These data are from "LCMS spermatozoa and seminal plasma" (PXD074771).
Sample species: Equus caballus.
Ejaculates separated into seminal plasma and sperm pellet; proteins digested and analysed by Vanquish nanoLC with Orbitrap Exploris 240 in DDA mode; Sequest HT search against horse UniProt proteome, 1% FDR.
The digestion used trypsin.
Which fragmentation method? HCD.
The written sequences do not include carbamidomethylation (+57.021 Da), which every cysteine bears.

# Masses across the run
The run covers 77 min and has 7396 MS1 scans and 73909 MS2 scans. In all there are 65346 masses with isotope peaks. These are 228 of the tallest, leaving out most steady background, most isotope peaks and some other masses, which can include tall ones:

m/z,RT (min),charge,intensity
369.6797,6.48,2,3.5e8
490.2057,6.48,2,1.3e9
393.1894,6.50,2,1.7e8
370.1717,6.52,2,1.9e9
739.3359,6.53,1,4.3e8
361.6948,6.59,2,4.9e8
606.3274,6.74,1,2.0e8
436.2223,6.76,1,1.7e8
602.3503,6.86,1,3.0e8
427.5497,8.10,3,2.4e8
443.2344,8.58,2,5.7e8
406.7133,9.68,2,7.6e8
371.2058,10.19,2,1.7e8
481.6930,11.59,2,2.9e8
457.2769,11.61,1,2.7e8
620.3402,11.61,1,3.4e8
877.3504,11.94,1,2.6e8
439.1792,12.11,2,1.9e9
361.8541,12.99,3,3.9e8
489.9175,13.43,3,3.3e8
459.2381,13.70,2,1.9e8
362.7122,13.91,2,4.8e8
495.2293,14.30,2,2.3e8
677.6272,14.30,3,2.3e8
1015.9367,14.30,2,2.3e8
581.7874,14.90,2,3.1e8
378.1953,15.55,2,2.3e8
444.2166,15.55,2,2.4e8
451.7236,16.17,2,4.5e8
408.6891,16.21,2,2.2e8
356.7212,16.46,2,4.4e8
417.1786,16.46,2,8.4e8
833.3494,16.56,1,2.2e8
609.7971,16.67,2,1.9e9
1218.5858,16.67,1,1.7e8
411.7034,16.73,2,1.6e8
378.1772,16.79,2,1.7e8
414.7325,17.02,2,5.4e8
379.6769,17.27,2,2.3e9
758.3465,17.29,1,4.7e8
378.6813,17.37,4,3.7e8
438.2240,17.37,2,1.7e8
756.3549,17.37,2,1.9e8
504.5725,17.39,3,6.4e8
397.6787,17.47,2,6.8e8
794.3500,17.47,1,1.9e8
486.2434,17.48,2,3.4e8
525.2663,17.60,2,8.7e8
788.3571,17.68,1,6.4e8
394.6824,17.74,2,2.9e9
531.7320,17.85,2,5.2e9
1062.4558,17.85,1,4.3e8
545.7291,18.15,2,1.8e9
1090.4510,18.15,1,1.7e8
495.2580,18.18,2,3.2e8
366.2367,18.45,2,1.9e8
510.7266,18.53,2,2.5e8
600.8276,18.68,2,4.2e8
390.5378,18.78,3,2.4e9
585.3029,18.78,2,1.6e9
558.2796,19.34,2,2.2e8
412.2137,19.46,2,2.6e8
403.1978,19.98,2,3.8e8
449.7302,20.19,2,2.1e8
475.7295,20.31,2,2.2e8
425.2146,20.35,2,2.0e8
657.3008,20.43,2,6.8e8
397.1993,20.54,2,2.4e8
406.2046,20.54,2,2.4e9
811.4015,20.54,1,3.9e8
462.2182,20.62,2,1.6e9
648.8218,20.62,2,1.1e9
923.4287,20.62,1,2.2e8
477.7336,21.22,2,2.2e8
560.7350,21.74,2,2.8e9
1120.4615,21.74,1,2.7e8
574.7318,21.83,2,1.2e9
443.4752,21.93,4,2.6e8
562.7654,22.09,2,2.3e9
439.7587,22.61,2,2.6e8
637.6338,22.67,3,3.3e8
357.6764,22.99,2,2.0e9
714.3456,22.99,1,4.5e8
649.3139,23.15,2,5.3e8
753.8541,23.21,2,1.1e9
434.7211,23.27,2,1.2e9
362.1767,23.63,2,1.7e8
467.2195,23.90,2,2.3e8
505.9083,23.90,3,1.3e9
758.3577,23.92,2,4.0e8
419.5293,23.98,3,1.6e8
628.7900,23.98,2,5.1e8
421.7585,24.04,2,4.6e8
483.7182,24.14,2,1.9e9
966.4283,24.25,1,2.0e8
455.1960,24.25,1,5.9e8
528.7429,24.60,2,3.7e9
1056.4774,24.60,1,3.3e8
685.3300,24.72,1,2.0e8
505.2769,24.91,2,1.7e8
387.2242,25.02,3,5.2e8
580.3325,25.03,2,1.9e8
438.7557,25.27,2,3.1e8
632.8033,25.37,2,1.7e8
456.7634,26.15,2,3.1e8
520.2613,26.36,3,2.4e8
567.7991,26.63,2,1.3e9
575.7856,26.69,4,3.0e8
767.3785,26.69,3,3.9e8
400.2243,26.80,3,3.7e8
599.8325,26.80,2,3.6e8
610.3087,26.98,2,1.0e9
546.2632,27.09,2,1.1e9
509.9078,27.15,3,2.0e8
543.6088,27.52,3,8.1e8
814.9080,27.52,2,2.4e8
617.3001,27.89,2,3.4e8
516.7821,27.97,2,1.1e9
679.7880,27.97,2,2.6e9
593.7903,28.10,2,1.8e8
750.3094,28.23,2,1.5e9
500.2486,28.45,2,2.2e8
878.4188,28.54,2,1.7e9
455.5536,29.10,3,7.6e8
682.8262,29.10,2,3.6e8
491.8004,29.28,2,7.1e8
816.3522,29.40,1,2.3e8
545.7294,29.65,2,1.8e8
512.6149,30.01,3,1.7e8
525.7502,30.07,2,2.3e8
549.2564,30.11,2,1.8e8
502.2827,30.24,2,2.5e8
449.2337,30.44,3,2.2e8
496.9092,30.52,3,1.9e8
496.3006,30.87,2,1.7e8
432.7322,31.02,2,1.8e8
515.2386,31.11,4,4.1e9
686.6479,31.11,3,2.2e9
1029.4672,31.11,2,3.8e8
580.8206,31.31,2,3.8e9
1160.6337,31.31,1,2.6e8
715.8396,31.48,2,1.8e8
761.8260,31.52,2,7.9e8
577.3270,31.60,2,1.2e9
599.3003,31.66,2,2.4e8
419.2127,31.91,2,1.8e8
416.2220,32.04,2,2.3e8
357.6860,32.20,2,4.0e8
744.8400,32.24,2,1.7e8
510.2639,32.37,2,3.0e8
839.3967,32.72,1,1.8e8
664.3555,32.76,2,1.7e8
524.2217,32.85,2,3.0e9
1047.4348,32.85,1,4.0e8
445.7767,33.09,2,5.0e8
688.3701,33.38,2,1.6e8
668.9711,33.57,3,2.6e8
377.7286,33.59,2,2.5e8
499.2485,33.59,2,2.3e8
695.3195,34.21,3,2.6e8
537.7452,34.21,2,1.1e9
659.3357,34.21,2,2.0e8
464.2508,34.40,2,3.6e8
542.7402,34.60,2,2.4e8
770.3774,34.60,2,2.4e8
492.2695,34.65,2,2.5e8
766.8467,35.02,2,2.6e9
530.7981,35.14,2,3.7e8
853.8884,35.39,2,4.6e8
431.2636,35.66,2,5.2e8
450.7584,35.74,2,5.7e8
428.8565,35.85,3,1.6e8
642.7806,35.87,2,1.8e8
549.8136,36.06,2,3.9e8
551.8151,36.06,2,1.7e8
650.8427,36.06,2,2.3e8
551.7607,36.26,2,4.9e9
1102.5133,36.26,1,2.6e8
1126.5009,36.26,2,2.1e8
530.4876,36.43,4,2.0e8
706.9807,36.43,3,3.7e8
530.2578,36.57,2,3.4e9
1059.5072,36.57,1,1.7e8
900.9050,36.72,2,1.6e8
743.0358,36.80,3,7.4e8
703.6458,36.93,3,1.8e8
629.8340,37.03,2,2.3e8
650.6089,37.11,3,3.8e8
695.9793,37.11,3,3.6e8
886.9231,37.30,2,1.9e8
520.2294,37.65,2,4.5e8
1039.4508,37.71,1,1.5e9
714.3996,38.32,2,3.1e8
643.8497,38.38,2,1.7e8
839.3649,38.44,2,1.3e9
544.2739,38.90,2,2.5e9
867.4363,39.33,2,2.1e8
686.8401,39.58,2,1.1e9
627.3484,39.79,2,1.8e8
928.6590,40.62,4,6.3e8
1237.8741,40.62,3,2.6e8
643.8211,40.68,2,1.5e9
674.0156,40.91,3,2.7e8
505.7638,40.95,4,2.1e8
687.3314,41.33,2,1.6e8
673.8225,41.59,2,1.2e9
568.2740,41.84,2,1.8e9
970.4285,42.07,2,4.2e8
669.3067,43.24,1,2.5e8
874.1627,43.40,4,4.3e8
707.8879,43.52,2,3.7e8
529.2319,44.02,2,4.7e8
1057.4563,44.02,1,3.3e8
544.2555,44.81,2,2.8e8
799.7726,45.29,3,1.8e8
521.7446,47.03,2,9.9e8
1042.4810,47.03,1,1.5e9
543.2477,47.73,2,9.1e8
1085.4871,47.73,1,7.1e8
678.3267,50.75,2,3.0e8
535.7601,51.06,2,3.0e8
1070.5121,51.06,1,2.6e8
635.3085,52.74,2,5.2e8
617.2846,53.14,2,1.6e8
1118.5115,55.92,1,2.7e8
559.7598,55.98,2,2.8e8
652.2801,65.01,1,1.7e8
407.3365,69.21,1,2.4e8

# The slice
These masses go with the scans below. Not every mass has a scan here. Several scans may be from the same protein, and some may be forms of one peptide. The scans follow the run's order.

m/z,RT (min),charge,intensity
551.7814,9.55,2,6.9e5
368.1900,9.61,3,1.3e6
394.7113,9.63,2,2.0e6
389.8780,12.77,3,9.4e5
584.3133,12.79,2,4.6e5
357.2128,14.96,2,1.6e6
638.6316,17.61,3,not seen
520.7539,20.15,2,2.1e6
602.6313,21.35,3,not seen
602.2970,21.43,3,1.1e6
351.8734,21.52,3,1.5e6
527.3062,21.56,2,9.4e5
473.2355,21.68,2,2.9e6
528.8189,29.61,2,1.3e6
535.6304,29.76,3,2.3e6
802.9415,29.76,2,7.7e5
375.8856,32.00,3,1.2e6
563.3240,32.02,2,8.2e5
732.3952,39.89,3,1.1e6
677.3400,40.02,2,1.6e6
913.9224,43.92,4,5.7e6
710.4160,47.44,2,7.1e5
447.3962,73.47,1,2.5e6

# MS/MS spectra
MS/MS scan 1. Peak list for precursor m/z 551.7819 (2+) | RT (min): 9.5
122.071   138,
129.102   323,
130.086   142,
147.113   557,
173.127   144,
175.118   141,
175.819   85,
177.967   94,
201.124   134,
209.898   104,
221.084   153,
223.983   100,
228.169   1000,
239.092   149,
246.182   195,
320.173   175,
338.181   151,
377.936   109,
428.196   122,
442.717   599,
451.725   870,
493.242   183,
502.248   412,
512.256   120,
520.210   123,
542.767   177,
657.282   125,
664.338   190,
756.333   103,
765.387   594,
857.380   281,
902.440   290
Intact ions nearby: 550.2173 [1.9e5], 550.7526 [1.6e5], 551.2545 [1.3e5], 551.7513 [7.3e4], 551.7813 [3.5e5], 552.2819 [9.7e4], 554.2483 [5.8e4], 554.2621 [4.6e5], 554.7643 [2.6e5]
Candidates:
#1 VTHTSEMAVK	0.99
Peaks accounted for:
147.113  y1 +K
246.182  y2 +V
664.338  y6
765.387  y7 +T
902.440  y8 +H
451.725  y8^2
502.248  y9^2 +T
201.124  b2 +VT
338.181  b3 +H
857.380  b8
129.102  y1-H2O
130.086  y1-NH3
228.169  y2-H2O
442.717  y8-H2O^2
493.242  y9-H2O^2
320.173  b3-H2O
173.127  a2

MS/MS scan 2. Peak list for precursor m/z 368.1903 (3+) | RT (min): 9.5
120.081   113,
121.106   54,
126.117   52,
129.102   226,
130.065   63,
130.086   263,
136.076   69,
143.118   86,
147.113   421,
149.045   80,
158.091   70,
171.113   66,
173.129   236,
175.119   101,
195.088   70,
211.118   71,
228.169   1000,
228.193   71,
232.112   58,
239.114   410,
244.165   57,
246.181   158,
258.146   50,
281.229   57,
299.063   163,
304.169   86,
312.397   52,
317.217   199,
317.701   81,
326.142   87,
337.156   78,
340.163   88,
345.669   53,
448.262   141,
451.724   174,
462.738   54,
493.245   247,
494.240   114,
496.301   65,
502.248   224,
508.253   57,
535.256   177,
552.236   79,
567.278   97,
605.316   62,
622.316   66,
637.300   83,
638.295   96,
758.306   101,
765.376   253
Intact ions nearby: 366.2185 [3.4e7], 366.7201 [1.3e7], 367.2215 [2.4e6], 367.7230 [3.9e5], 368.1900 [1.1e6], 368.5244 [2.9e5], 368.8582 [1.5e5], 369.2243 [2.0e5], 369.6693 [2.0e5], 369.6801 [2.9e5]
The same neutral mass as scan 1, at another charge and at about the same time. Shared peaks include scan 1's y1, y2, y7, y8^2 and y9^2.
Candidates:
#1 VTHTSEMAVK	0.99
Peaks accounted for:
147.113  y1 +K
246.181  y2 +V
317.217  y3 +A
448.262  y4 +M
765.376  y7 +TSE
451.724  y8^2 +H
502.248  y9^2 +T
129.102  y1-H2O
130.086  y1-NH3
228.169  y2-H2O
493.245  y9-H2O^2
508.253  b5-H2O
637.300  b6-H2O
173.129  a2
340.163  int THT

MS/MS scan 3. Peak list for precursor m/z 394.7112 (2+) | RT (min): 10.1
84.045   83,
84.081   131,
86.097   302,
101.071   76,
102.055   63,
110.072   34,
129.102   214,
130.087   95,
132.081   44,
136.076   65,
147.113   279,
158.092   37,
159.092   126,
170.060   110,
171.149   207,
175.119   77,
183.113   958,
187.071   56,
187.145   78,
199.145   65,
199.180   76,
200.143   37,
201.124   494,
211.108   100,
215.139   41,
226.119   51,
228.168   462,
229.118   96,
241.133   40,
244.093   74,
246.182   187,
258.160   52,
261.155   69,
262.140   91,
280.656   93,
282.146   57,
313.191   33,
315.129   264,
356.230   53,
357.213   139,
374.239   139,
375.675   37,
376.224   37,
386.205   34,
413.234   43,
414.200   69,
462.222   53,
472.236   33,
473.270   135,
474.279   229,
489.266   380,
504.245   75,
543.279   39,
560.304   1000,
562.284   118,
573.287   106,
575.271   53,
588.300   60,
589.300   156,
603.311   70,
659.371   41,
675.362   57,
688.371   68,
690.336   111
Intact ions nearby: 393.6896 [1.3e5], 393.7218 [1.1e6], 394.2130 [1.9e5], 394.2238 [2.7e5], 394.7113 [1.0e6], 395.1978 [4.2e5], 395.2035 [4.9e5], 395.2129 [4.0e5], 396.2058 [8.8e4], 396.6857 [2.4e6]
Candidates:
#1 EVADQVK	0.99
Peaks accounted for:
147.113  y1 +K
246.182  y2 +V
374.239  y3 +Q
489.266  y4 +D
560.304  y5 +A
280.656  y5^2
659.371  y6 +V
229.118  b2 +EV
129.102  y1-H2O
130.087  y1-NH3
228.168  y2-H2O
356.230  y3-H2O
357.213  y3-NH3
472.236  y4-NH3
543.279  y5-NH3
211.108  b2-H2O
282.146  b3-H2O
102.055  a1
201.124  a2
315.129  int ADQ
414.200  int VADQ
84.045  Imm-E-H2O
84.081  Imm-K-NH3
101.071  Imm-Q

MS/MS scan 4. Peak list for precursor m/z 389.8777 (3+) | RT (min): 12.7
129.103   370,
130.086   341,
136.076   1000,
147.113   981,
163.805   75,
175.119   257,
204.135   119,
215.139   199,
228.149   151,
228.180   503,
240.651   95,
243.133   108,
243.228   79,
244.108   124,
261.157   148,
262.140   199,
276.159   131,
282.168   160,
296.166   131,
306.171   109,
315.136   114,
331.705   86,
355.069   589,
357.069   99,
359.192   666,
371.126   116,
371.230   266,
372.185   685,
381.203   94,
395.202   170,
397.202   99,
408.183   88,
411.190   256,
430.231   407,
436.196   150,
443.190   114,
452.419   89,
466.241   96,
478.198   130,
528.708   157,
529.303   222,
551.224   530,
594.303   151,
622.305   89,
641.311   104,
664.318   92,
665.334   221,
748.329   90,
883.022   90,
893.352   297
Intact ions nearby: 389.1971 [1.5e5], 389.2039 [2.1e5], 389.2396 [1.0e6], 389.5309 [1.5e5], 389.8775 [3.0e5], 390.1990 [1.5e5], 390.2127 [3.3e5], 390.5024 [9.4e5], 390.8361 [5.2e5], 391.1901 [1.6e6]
Candidates:
#1 KHEIMVAPDK	0.99
Peaks accounted for:
147.113  y1 +K
262.140  y2 +D
359.192  y3 +P
430.231  y4 +A
529.303  y5 +V
395.202  b3 +KHE
129.103  y1-H2O
130.086  y1-NH3
622.305  b5-NH3

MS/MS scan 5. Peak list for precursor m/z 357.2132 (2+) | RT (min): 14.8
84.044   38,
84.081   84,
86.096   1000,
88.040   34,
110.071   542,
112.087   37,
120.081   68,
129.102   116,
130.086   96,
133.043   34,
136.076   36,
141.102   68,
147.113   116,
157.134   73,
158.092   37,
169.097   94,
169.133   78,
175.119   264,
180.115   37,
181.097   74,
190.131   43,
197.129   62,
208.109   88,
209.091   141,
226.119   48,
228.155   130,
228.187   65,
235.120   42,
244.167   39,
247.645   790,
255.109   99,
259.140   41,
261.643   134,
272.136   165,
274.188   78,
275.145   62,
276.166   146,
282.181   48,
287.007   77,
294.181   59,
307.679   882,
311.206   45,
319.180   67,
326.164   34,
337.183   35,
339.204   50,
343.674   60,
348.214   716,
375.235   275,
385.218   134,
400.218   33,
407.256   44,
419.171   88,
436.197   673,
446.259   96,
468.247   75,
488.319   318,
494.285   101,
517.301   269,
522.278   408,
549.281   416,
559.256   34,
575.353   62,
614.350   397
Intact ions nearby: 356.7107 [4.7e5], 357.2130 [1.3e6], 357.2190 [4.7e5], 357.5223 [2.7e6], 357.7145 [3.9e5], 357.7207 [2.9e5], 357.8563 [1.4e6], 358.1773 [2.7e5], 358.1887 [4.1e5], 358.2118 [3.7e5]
Candidates:
#1 VPAGLEK	0.90
Peaks accounted for:
147.113  y1 +K
446.259  y4 +GLE
517.301  y5 +A
614.350  y6 +P
307.679  y6^2
197.129  b2 +VP
129.102  y1-H2O
130.086  y1-NH3
169.133  a2
226.119  int PAG
339.204  int PAGL
468.247  int PAGLE
84.044  Imm-E-H2O
84.081  Imm-K-NH3
86.096  Imm-L/I
Probable co-eluting peptide: DRLHLCTR [z=3] - y1 175.119, b2 272.136, y2 276.166, b3 385.218, y3 436.197, b4 522.278, y4 549.281

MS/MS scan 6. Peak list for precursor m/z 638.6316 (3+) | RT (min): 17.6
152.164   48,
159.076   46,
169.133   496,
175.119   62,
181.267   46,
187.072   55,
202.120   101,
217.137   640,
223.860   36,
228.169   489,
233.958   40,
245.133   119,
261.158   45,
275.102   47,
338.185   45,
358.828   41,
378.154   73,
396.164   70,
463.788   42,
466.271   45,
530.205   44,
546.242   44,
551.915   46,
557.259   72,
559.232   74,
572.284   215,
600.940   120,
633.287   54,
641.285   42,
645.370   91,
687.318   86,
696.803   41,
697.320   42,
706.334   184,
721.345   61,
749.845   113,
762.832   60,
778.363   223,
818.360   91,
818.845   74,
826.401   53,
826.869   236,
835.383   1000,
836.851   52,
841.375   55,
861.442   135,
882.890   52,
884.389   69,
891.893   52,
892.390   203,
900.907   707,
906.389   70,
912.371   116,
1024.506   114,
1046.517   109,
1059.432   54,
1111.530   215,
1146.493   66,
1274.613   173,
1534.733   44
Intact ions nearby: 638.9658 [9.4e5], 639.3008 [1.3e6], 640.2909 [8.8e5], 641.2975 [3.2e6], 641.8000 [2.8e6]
Candidates:
#1 IMNGSHYSYSENRVEK	0.99
Peaks accounted for:
645.370  y5
861.442  y7 +SE
1024.506  y8 +Y
1111.530  y9 +S
1274.613  y10 +Y
706.334  y11^2 +H
749.845  y12^2 +S
778.363  y13^2 +G
835.383  y14^2 +N
557.259  y14^3
900.907  y15^2 +M
600.940  y15^3
245.133  b2 +IM
884.389  b15^2
697.320  y11-H2O^2
826.869  y14-NH3^2
891.893  y15-H2O^2
892.390  y15-NH3^2
217.137  a2
396.164  int NGSH

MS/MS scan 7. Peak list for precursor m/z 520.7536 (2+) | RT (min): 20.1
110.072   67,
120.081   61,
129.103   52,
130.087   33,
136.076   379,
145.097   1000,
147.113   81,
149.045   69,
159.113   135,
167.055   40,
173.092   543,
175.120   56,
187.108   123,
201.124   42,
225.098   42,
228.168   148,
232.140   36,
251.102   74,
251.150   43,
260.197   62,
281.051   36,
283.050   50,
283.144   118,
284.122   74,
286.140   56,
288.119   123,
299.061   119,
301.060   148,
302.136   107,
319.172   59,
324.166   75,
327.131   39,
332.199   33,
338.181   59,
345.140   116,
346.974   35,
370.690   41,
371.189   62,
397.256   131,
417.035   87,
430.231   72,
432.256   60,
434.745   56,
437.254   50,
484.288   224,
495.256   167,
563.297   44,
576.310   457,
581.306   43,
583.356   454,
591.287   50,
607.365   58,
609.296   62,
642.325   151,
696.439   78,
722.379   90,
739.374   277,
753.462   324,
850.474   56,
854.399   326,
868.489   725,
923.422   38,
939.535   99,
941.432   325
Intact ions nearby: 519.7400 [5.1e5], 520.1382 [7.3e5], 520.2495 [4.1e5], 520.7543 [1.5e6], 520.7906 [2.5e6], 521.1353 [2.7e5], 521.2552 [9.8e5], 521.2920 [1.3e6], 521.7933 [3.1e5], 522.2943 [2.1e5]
Candidates:
#1 VSDYGSLSGR	0.99
Peaks accounted for:
175.120  y1 +R
232.140  y2 +G
319.172  y3 +S
432.256  y4 +L
576.310  y6 +GS
739.374  y7 +Y
854.399  y8 +D
941.432  y9 +S
187.108  b2 +VS
302.136  b3 +D
923.422  y9-H2O
284.122  b3-H2O
159.113  a2
136.076  Imm-Y
Probable co-eluting peptide: TADGIVSHLK [z=2] - y1 147.113, b2 173.092, y2 260.197, b3 288.119, b4 345.140, y3 397.256, y4 484.288, y5 583.356, y6 696.439, y7 753.462, y8 868.489

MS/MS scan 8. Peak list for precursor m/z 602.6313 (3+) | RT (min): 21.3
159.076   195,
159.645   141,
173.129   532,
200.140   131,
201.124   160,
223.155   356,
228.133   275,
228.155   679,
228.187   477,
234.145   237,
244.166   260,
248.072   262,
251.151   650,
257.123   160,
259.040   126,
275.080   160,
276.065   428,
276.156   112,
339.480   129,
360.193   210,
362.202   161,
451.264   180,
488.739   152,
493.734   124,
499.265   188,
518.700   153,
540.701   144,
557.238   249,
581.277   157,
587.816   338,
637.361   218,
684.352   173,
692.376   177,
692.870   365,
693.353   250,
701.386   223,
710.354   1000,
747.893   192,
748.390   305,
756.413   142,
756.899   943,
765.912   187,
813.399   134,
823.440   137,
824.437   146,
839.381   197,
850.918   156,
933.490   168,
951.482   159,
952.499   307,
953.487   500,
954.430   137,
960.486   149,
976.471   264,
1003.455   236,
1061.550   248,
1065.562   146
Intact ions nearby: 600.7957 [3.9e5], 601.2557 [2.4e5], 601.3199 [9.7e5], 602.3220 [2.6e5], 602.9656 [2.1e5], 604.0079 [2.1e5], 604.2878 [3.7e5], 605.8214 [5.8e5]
Candidates:
#1 DCQQVLTHLPNHQSK picked at isotope +1	0.99
Peaks accounted for:
234.145  y2 +SK
362.202  y3 +Q
499.265  y4 +H
710.354  y6 +PN
823.440  y7 +L
960.486  y8 +H
1061.550  y9 +T
587.816  y10^2 +L
637.361  y11^2 +V
701.386  y12^2 +Q
276.065  b2 +DC
692.376  y12-H2O^2
692.870  y12-NH3^2
756.413  y13-H2O^2
756.899  y13-NH3^2
248.072  a2
451.264  int VLTH
824.437  y7+i

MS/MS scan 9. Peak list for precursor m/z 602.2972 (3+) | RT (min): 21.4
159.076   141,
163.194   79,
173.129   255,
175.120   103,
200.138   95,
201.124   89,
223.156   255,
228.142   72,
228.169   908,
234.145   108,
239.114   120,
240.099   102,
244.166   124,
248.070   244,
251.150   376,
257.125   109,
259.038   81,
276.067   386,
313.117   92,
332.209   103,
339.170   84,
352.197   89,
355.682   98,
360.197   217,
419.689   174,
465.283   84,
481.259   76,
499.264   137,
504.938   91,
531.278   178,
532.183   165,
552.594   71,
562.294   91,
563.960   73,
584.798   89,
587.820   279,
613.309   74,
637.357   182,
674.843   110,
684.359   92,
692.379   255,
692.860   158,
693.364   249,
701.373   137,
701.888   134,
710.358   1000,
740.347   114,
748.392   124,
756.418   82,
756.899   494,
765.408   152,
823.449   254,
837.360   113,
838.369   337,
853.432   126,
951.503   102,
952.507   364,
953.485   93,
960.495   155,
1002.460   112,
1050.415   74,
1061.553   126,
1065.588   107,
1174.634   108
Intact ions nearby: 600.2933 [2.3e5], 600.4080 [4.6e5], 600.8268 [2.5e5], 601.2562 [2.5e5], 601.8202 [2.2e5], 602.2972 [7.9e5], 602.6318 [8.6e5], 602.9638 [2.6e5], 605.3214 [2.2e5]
Candidates:
#1 DCQQVLTHLPNHQSK	0.99
Peaks accounted for:
234.145  y2 +SK
499.264  y4 +HQ
613.309  y5 +N
710.358  y6 +P
355.682  y6^2
823.449  y7 +L
960.495  y8 +H
1061.553  y9 +T
531.278  y9^2
1174.634  y10 +L
587.820  y10^2
637.357  y11^2 +V
701.373  y12^2 +Q
765.408  y13^2 +Q
276.067  b2 +DC
532.183  b4 +QQ
481.259  y4-H2O
692.379  y12-H2O^2
692.860  y12-NH3^2
756.418  y13-H2O^2
756.899  y13-NH3^2
248.070  a2
223.156  int HL-CO
239.114  int TH
251.150  int HL
257.125  int QQ
352.197  int LTH
465.283  int LTHL
693.364  y12-NH3^2+i

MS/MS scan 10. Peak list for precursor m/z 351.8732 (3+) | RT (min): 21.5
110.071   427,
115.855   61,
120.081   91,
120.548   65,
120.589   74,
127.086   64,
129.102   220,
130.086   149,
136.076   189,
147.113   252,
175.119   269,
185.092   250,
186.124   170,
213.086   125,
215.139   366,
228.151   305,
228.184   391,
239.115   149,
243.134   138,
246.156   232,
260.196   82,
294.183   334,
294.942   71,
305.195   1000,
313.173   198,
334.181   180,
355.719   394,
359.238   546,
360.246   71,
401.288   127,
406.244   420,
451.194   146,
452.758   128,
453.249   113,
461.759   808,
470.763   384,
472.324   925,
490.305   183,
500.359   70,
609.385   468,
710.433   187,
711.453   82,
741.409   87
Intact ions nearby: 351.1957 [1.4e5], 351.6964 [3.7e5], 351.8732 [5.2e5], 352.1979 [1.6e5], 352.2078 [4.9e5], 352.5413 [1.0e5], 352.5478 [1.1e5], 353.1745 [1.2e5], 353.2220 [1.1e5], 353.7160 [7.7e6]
Candidates:
#1 LETTHLLAR	0.99
Peaks accounted for:
175.119  y1 +R
246.156  y2 +A
359.238  y3 +L
472.324  y4 +L
609.385  y5 +H
305.195  y5^2
710.433  y6 +T
355.719  y6^2
406.244  y7^2 +T
470.763  y8^2 +E
243.134  b2 +LE
228.151  y4-NH3^2
461.759  y8-H2O^2
215.139  a2
239.115  int TH
453.249  int TTHL
110.071  Imm-H

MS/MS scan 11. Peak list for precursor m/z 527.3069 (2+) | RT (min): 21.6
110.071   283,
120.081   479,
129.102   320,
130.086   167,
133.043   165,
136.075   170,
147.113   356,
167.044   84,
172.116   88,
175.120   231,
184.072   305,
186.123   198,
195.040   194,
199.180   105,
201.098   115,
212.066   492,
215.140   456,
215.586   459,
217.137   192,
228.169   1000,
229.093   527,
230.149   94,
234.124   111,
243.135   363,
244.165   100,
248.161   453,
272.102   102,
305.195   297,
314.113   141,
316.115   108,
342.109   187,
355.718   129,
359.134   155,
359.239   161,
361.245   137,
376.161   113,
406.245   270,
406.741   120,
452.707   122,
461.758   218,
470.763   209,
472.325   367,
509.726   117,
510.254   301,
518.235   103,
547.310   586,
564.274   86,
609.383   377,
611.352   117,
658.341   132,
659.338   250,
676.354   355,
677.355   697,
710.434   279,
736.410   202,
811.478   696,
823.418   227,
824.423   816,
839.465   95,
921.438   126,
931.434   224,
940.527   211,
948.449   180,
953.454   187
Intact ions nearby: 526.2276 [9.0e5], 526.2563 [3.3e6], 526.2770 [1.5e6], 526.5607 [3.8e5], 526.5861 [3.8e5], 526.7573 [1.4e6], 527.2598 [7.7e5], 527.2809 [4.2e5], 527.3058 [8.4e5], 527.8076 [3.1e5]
The same neutral mass as scan 10, at another charge and at about the same time. Recurring here: that scan's y3, y4, y5, y5^2, y6, y6^2, y7^2 and y8^2.
Candidates:
#1 LETTHLLAR	0.99
Peaks accounted for:
175.120  y1 +R
359.239  y3 +LA
472.325  y4 +L
609.383  y5 +H
305.195  y5^2
710.434  y6 +T
355.718  y6^2
811.478  y7 +T
406.245  y7^2
940.527  y8 +E
470.763  y8^2
243.135  b2 +LE
461.758  y8-H2O^2
564.274  b5-H2O
677.355  b6-H2O
215.140  a2
110.071  Imm-H
Probable co-eluting peptide: NNFEGEITK [z=2] - y1 147.113, b2 229.093, y2 248.161, y3 361.245, b3 376.161, y5 547.310, y6 676.354, y7 823.418

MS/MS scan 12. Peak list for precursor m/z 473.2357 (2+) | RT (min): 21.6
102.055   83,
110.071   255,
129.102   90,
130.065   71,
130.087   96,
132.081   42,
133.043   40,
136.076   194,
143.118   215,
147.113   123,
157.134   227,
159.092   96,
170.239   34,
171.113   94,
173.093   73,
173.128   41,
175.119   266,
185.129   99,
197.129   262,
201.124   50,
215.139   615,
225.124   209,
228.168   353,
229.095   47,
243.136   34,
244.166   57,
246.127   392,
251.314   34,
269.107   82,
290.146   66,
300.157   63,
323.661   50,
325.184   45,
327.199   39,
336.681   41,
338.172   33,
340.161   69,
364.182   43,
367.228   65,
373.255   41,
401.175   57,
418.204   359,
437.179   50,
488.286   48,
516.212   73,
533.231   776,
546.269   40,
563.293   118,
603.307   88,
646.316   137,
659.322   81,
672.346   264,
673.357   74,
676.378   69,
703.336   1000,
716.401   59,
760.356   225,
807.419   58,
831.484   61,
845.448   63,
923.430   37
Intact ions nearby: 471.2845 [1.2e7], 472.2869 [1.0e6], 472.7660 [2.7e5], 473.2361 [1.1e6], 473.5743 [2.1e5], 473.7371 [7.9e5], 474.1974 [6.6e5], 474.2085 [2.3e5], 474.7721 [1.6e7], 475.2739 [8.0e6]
Candidates:
#1 ELGLDQDR	0.99
Peaks accounted for:
175.119  y1 +R
290.146  y2 +D
418.204  y3 +Q
533.231  y4 +D
646.316  y5 +L
323.661  y5^2
703.336  y6 +G
243.136  b2 +EL
300.157  b3 +G
401.175  y3-NH3
225.124  b2-H2O
102.055  a1
215.139  a2
143.118  int LG-CO
171.113  int LG

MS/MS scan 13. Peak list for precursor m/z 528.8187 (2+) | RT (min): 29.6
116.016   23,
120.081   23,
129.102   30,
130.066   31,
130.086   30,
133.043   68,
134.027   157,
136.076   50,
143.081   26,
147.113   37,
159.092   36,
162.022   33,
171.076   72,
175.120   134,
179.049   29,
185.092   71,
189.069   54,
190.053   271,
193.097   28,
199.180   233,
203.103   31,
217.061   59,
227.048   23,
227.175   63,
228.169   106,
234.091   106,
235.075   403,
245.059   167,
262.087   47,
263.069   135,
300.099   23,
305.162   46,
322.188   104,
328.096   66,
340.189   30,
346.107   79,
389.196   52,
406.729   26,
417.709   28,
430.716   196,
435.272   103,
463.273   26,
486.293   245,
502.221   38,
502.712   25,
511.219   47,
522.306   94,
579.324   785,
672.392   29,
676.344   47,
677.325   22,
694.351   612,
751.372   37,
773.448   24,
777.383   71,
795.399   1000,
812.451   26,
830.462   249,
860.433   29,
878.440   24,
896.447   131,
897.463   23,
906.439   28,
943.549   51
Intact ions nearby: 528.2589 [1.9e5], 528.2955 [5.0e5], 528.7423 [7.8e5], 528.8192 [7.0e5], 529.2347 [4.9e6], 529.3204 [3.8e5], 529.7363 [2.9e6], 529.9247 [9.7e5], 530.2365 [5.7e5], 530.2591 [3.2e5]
Candidates:
#1 ILGTSVPIEK	0.90
Peaks accounted for:
147.113  y1 +K
486.293  y4 +PIE
672.392  y6 +SV
773.448  y7 +T
830.462  y8 +G
943.549  y9 +L
227.175  b2 +IL
129.102  y1-H2O
130.086  y1-NH3
812.451  y8-H2O
406.729  y8-H2O^2
463.273  y9-H2O^2
199.180  a2
Probable co-eluting peptide: CTTDGSLFR [z=2] - y1 175.120, b2 262.087, y2 322.188, y3 435.272, y4 522.306, y5 579.324, y6 694.351, y7 795.399, y8 896.447

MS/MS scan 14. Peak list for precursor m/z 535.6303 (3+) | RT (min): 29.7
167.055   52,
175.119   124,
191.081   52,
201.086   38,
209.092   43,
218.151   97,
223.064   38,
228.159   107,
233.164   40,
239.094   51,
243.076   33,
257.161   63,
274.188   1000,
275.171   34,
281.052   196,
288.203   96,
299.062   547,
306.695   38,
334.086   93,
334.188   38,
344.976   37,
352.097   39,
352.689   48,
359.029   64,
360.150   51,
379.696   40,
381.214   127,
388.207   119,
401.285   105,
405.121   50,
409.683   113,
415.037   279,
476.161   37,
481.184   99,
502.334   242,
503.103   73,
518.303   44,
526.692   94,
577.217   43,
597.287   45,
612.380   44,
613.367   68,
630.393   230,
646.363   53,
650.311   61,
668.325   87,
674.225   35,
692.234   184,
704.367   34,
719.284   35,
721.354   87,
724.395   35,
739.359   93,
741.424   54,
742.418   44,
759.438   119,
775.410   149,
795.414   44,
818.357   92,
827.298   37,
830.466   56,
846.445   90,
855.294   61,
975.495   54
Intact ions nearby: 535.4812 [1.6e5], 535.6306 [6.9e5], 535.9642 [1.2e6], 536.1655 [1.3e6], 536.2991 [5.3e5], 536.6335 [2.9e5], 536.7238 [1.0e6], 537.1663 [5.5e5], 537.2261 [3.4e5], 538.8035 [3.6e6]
Candidates:
#1 APVHLQEAEQTIIR	0.99
Peaks accounted for:
175.119  y1 +R
288.203  y2 +I
401.285  y3 +I
502.334  y4 +T
630.393  y5 +Q
759.438  y6 +E
830.466  y7 +A
518.303  b5
646.363  b6 +Q
775.410  b7 +E
388.207  b7^2
846.445  b8 +A
975.495  b9 +E
612.380  y5-H2O
613.367  y5-NH3
306.695  y5-H2O^2
741.424  y6-H2O
742.418  y6-NH3
379.696  b7-NH3^2
334.188  int PVH
704.367  int PVHLQE

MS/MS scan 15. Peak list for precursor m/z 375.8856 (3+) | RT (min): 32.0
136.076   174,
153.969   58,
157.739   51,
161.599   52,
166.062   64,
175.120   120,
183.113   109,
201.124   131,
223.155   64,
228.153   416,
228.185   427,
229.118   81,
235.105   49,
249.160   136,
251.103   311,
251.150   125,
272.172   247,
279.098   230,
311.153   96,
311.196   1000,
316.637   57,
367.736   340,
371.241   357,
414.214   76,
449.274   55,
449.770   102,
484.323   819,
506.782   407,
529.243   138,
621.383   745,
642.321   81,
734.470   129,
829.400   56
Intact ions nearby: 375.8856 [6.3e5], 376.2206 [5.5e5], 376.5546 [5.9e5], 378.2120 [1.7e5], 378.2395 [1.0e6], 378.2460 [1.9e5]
Candidates:
#1 LDYIHIVPR	0.99
Peaks accounted for:
175.120  y1 +R
272.172  y2 +P
371.241  y3 +V
484.323  y4 +I
621.383  y5 +H
311.196  y5^2
734.470  y6 +I
367.736  y6^2
449.274  y7^2 +Y
506.782  y8^2 +D
229.118  b2 +LD
642.321  b5 +YIH
201.124  a2
223.155  int IH-CO
251.103  int DY-CO
251.150  int IH
279.098  int DY
414.214  int YIH
529.243  int DYIH
136.076  Imm-Y

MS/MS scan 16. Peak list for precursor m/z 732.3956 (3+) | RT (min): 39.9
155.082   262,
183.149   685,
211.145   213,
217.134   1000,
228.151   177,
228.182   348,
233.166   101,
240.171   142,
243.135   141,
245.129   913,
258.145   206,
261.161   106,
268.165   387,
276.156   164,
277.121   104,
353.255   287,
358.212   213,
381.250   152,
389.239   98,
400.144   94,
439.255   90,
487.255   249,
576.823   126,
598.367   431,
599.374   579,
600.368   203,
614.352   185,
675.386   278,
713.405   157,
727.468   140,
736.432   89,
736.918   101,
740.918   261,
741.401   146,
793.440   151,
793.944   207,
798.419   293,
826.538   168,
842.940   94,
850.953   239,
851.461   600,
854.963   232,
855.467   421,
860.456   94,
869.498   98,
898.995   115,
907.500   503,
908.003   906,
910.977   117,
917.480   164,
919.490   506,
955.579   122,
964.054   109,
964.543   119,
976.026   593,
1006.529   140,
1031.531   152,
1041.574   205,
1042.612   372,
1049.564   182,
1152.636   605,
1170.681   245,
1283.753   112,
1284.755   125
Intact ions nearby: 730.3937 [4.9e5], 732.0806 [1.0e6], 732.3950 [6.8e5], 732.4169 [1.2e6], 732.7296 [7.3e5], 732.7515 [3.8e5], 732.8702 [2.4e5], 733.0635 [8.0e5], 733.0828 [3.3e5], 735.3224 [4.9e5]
Candidates:
#1 PFLELDTNLPADRVPAGLEK	0.99
Peaks accounted for:
276.156  y2 +EK
389.239  y3 +L
614.352  y6 +PAG
1152.636  y11
576.823  y11^2
798.419  y15^2
854.963  y16^2 +L
919.490  y17^2 +E
976.026  y18^2 +L
1049.564  y19^2 +F
245.129  b2 +PF
358.212  b3 +L
487.255  b4 +E
258.145  y2-H2O
910.977  y17-NH3^2
217.134  a2
855.467  y16^2+i
Probable co-eluting peptide: IGPILDNSTLQSEVKPILEK [z=3] - b3 268.165, b4 381.250, y5 599.374, y6 727.468, y7 826.538, y8 955.579, y9 1042.612, y10 1170.681, y11 1283.753

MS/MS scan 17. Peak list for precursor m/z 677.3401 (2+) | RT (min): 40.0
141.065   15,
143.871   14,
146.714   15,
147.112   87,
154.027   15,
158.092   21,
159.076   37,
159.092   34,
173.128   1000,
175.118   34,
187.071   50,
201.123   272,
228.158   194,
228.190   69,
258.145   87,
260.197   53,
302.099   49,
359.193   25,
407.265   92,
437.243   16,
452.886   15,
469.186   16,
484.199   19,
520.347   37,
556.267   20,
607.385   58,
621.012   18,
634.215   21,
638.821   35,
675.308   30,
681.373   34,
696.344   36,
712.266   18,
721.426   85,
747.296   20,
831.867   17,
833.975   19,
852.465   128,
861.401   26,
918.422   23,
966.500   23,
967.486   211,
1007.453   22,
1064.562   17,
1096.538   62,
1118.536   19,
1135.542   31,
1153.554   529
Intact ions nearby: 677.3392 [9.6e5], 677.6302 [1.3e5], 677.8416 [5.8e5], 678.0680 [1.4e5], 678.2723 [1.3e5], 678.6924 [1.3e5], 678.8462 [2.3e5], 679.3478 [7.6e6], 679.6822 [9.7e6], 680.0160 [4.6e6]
Candidates:
#1 SLGEDMNSLFIK	0.99
Peaks accounted for:
147.112  y1 +K
260.197  y2 +I
407.265  y3 +F
520.347  y4 +L
607.385  y5 +S
721.426  y6 +N
852.465  y7 +M
967.486  y8 +D
1096.538  y9 +E
1153.554  y10 +G
201.123  b2 +SL
258.145  b3 +G
747.296  b7
1135.542  y10-H2O
484.199  b5-H2O
173.128  a2
159.076  int GE-CO
187.071  int GE
302.099  int GED

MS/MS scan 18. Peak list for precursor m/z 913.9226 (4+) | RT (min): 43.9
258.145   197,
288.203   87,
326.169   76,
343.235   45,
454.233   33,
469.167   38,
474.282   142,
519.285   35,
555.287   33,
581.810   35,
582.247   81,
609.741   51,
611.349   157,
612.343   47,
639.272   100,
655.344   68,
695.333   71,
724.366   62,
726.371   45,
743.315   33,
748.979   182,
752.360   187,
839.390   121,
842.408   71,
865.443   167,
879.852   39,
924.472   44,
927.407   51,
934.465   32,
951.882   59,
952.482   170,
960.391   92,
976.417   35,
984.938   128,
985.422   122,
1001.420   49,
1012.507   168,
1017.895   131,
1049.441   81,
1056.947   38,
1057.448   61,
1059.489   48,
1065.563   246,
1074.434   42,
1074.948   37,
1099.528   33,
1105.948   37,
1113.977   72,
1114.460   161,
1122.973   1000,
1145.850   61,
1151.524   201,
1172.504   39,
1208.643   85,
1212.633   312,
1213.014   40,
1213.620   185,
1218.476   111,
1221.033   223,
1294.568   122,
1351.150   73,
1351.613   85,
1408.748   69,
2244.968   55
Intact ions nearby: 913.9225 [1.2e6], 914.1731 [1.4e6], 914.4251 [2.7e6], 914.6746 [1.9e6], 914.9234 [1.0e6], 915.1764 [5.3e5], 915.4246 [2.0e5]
Candidates: no confident match

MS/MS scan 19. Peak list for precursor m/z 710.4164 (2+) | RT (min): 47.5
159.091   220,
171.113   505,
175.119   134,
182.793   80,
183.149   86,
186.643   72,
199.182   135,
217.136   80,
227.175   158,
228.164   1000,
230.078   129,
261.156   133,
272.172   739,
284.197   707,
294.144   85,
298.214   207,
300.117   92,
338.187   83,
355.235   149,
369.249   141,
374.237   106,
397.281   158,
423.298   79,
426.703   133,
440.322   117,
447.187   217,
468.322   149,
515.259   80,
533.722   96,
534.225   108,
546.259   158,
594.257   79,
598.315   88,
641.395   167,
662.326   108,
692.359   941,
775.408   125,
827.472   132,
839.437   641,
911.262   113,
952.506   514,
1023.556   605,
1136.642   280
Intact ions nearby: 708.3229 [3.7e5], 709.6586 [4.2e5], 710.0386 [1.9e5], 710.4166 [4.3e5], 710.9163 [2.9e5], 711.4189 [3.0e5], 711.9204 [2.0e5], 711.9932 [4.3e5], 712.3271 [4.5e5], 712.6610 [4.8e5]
Candidates:
#1 AVLLALFPSDFVK	0.99
Peaks accounted for:
692.359  y6
839.437  y7 +F
952.506  y8 +L
1023.556  y9 +A
1136.642  y10 +L
171.113  b2 +AV
284.197  b3 +L
397.281  b4 +L
468.322  b5 +A
440.322  a5
199.182  int LL-CO
227.175  int LL
298.214  int LLA
300.117  int PSD
447.187  int FPSD
546.259  int PSDFV
Probable co-eluting peptide: GDGAPLSTAQLQTLLFGADPR [z=3] - y1 175.119, b3 230.078, y2 272.172, y5 515.259, y6 662.326, y7 775.408

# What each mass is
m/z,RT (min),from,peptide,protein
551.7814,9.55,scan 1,VTHTSEMAVK,tryptase (A0A3Q2HEL3)
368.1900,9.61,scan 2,VTHTSEMAVK,tryptase (A0A3Q2HEL3)
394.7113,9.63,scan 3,EVADQVK,PARK7
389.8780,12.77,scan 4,KHEIMVAPDK,DYNLRB2
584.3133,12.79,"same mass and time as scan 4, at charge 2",KHEIMVAPDK,DYNLRB2
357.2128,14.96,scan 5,VPAGLEK,DDT
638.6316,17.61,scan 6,IMNGSHYSYSENRVEK,PARK7
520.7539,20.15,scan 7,VSDYGSLSGR,CTSZ
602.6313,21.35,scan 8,DCQQVLTHLPNHQSK picked at isotope +1,TTC39D
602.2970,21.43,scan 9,DCQQVLTHLPNHQSK,TTC39D
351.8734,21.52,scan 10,LETTHLLAR,SDR39U1
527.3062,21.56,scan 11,LETTHLLAR,SDR39U1
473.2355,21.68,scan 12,ELGLDQDR,DDT
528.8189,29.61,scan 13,ILGTSVPIEK,TTC39D
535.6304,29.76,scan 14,APVHLQEAEQTIIR,tryptase (A0A3Q2HEL3)
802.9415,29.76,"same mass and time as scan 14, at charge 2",APVHLQEAEQTIIR,tryptase (A0A3Q2HEL3)
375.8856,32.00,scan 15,LDYIHIVPR,DCDC2C
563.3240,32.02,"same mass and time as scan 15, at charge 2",LDYIHIVPR,DCDC2C
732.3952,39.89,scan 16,PFLELDTNLPADRVPAGLEK,DDT
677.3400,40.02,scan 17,SLGEDMNSLFIK,TTC39D
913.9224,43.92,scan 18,no label,-
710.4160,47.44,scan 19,AVLLALFPSDFVK,TTC39D
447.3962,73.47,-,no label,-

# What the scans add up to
- Scans 1, 2 and 14: 2 peptides of tryptase (A0A3Q2HEL3). These scans cover residues 249-258 and 330-343 of its 457 residues.
- Scans 3 and 6: 2 peptides of protein deglycase (PARK7, F6WPB4). These scans cover residues 152-167 and 195-201 of its 208 residues.
- Scans 5, 12 and 16: 3 peptides of D-dopachrome decarboxylase (DDT, F6VPI8). These scans cover residues 2-21 and 88-95 of its 118 residues.
- Scans 8, 9, 13, 17 and 19: 4 peptides of Tetratricopeptide repeat domain 39D (TTC39D, F6WXM7). These scans cover residues 190-204, 385-409 and 417-426 of its 589 residues.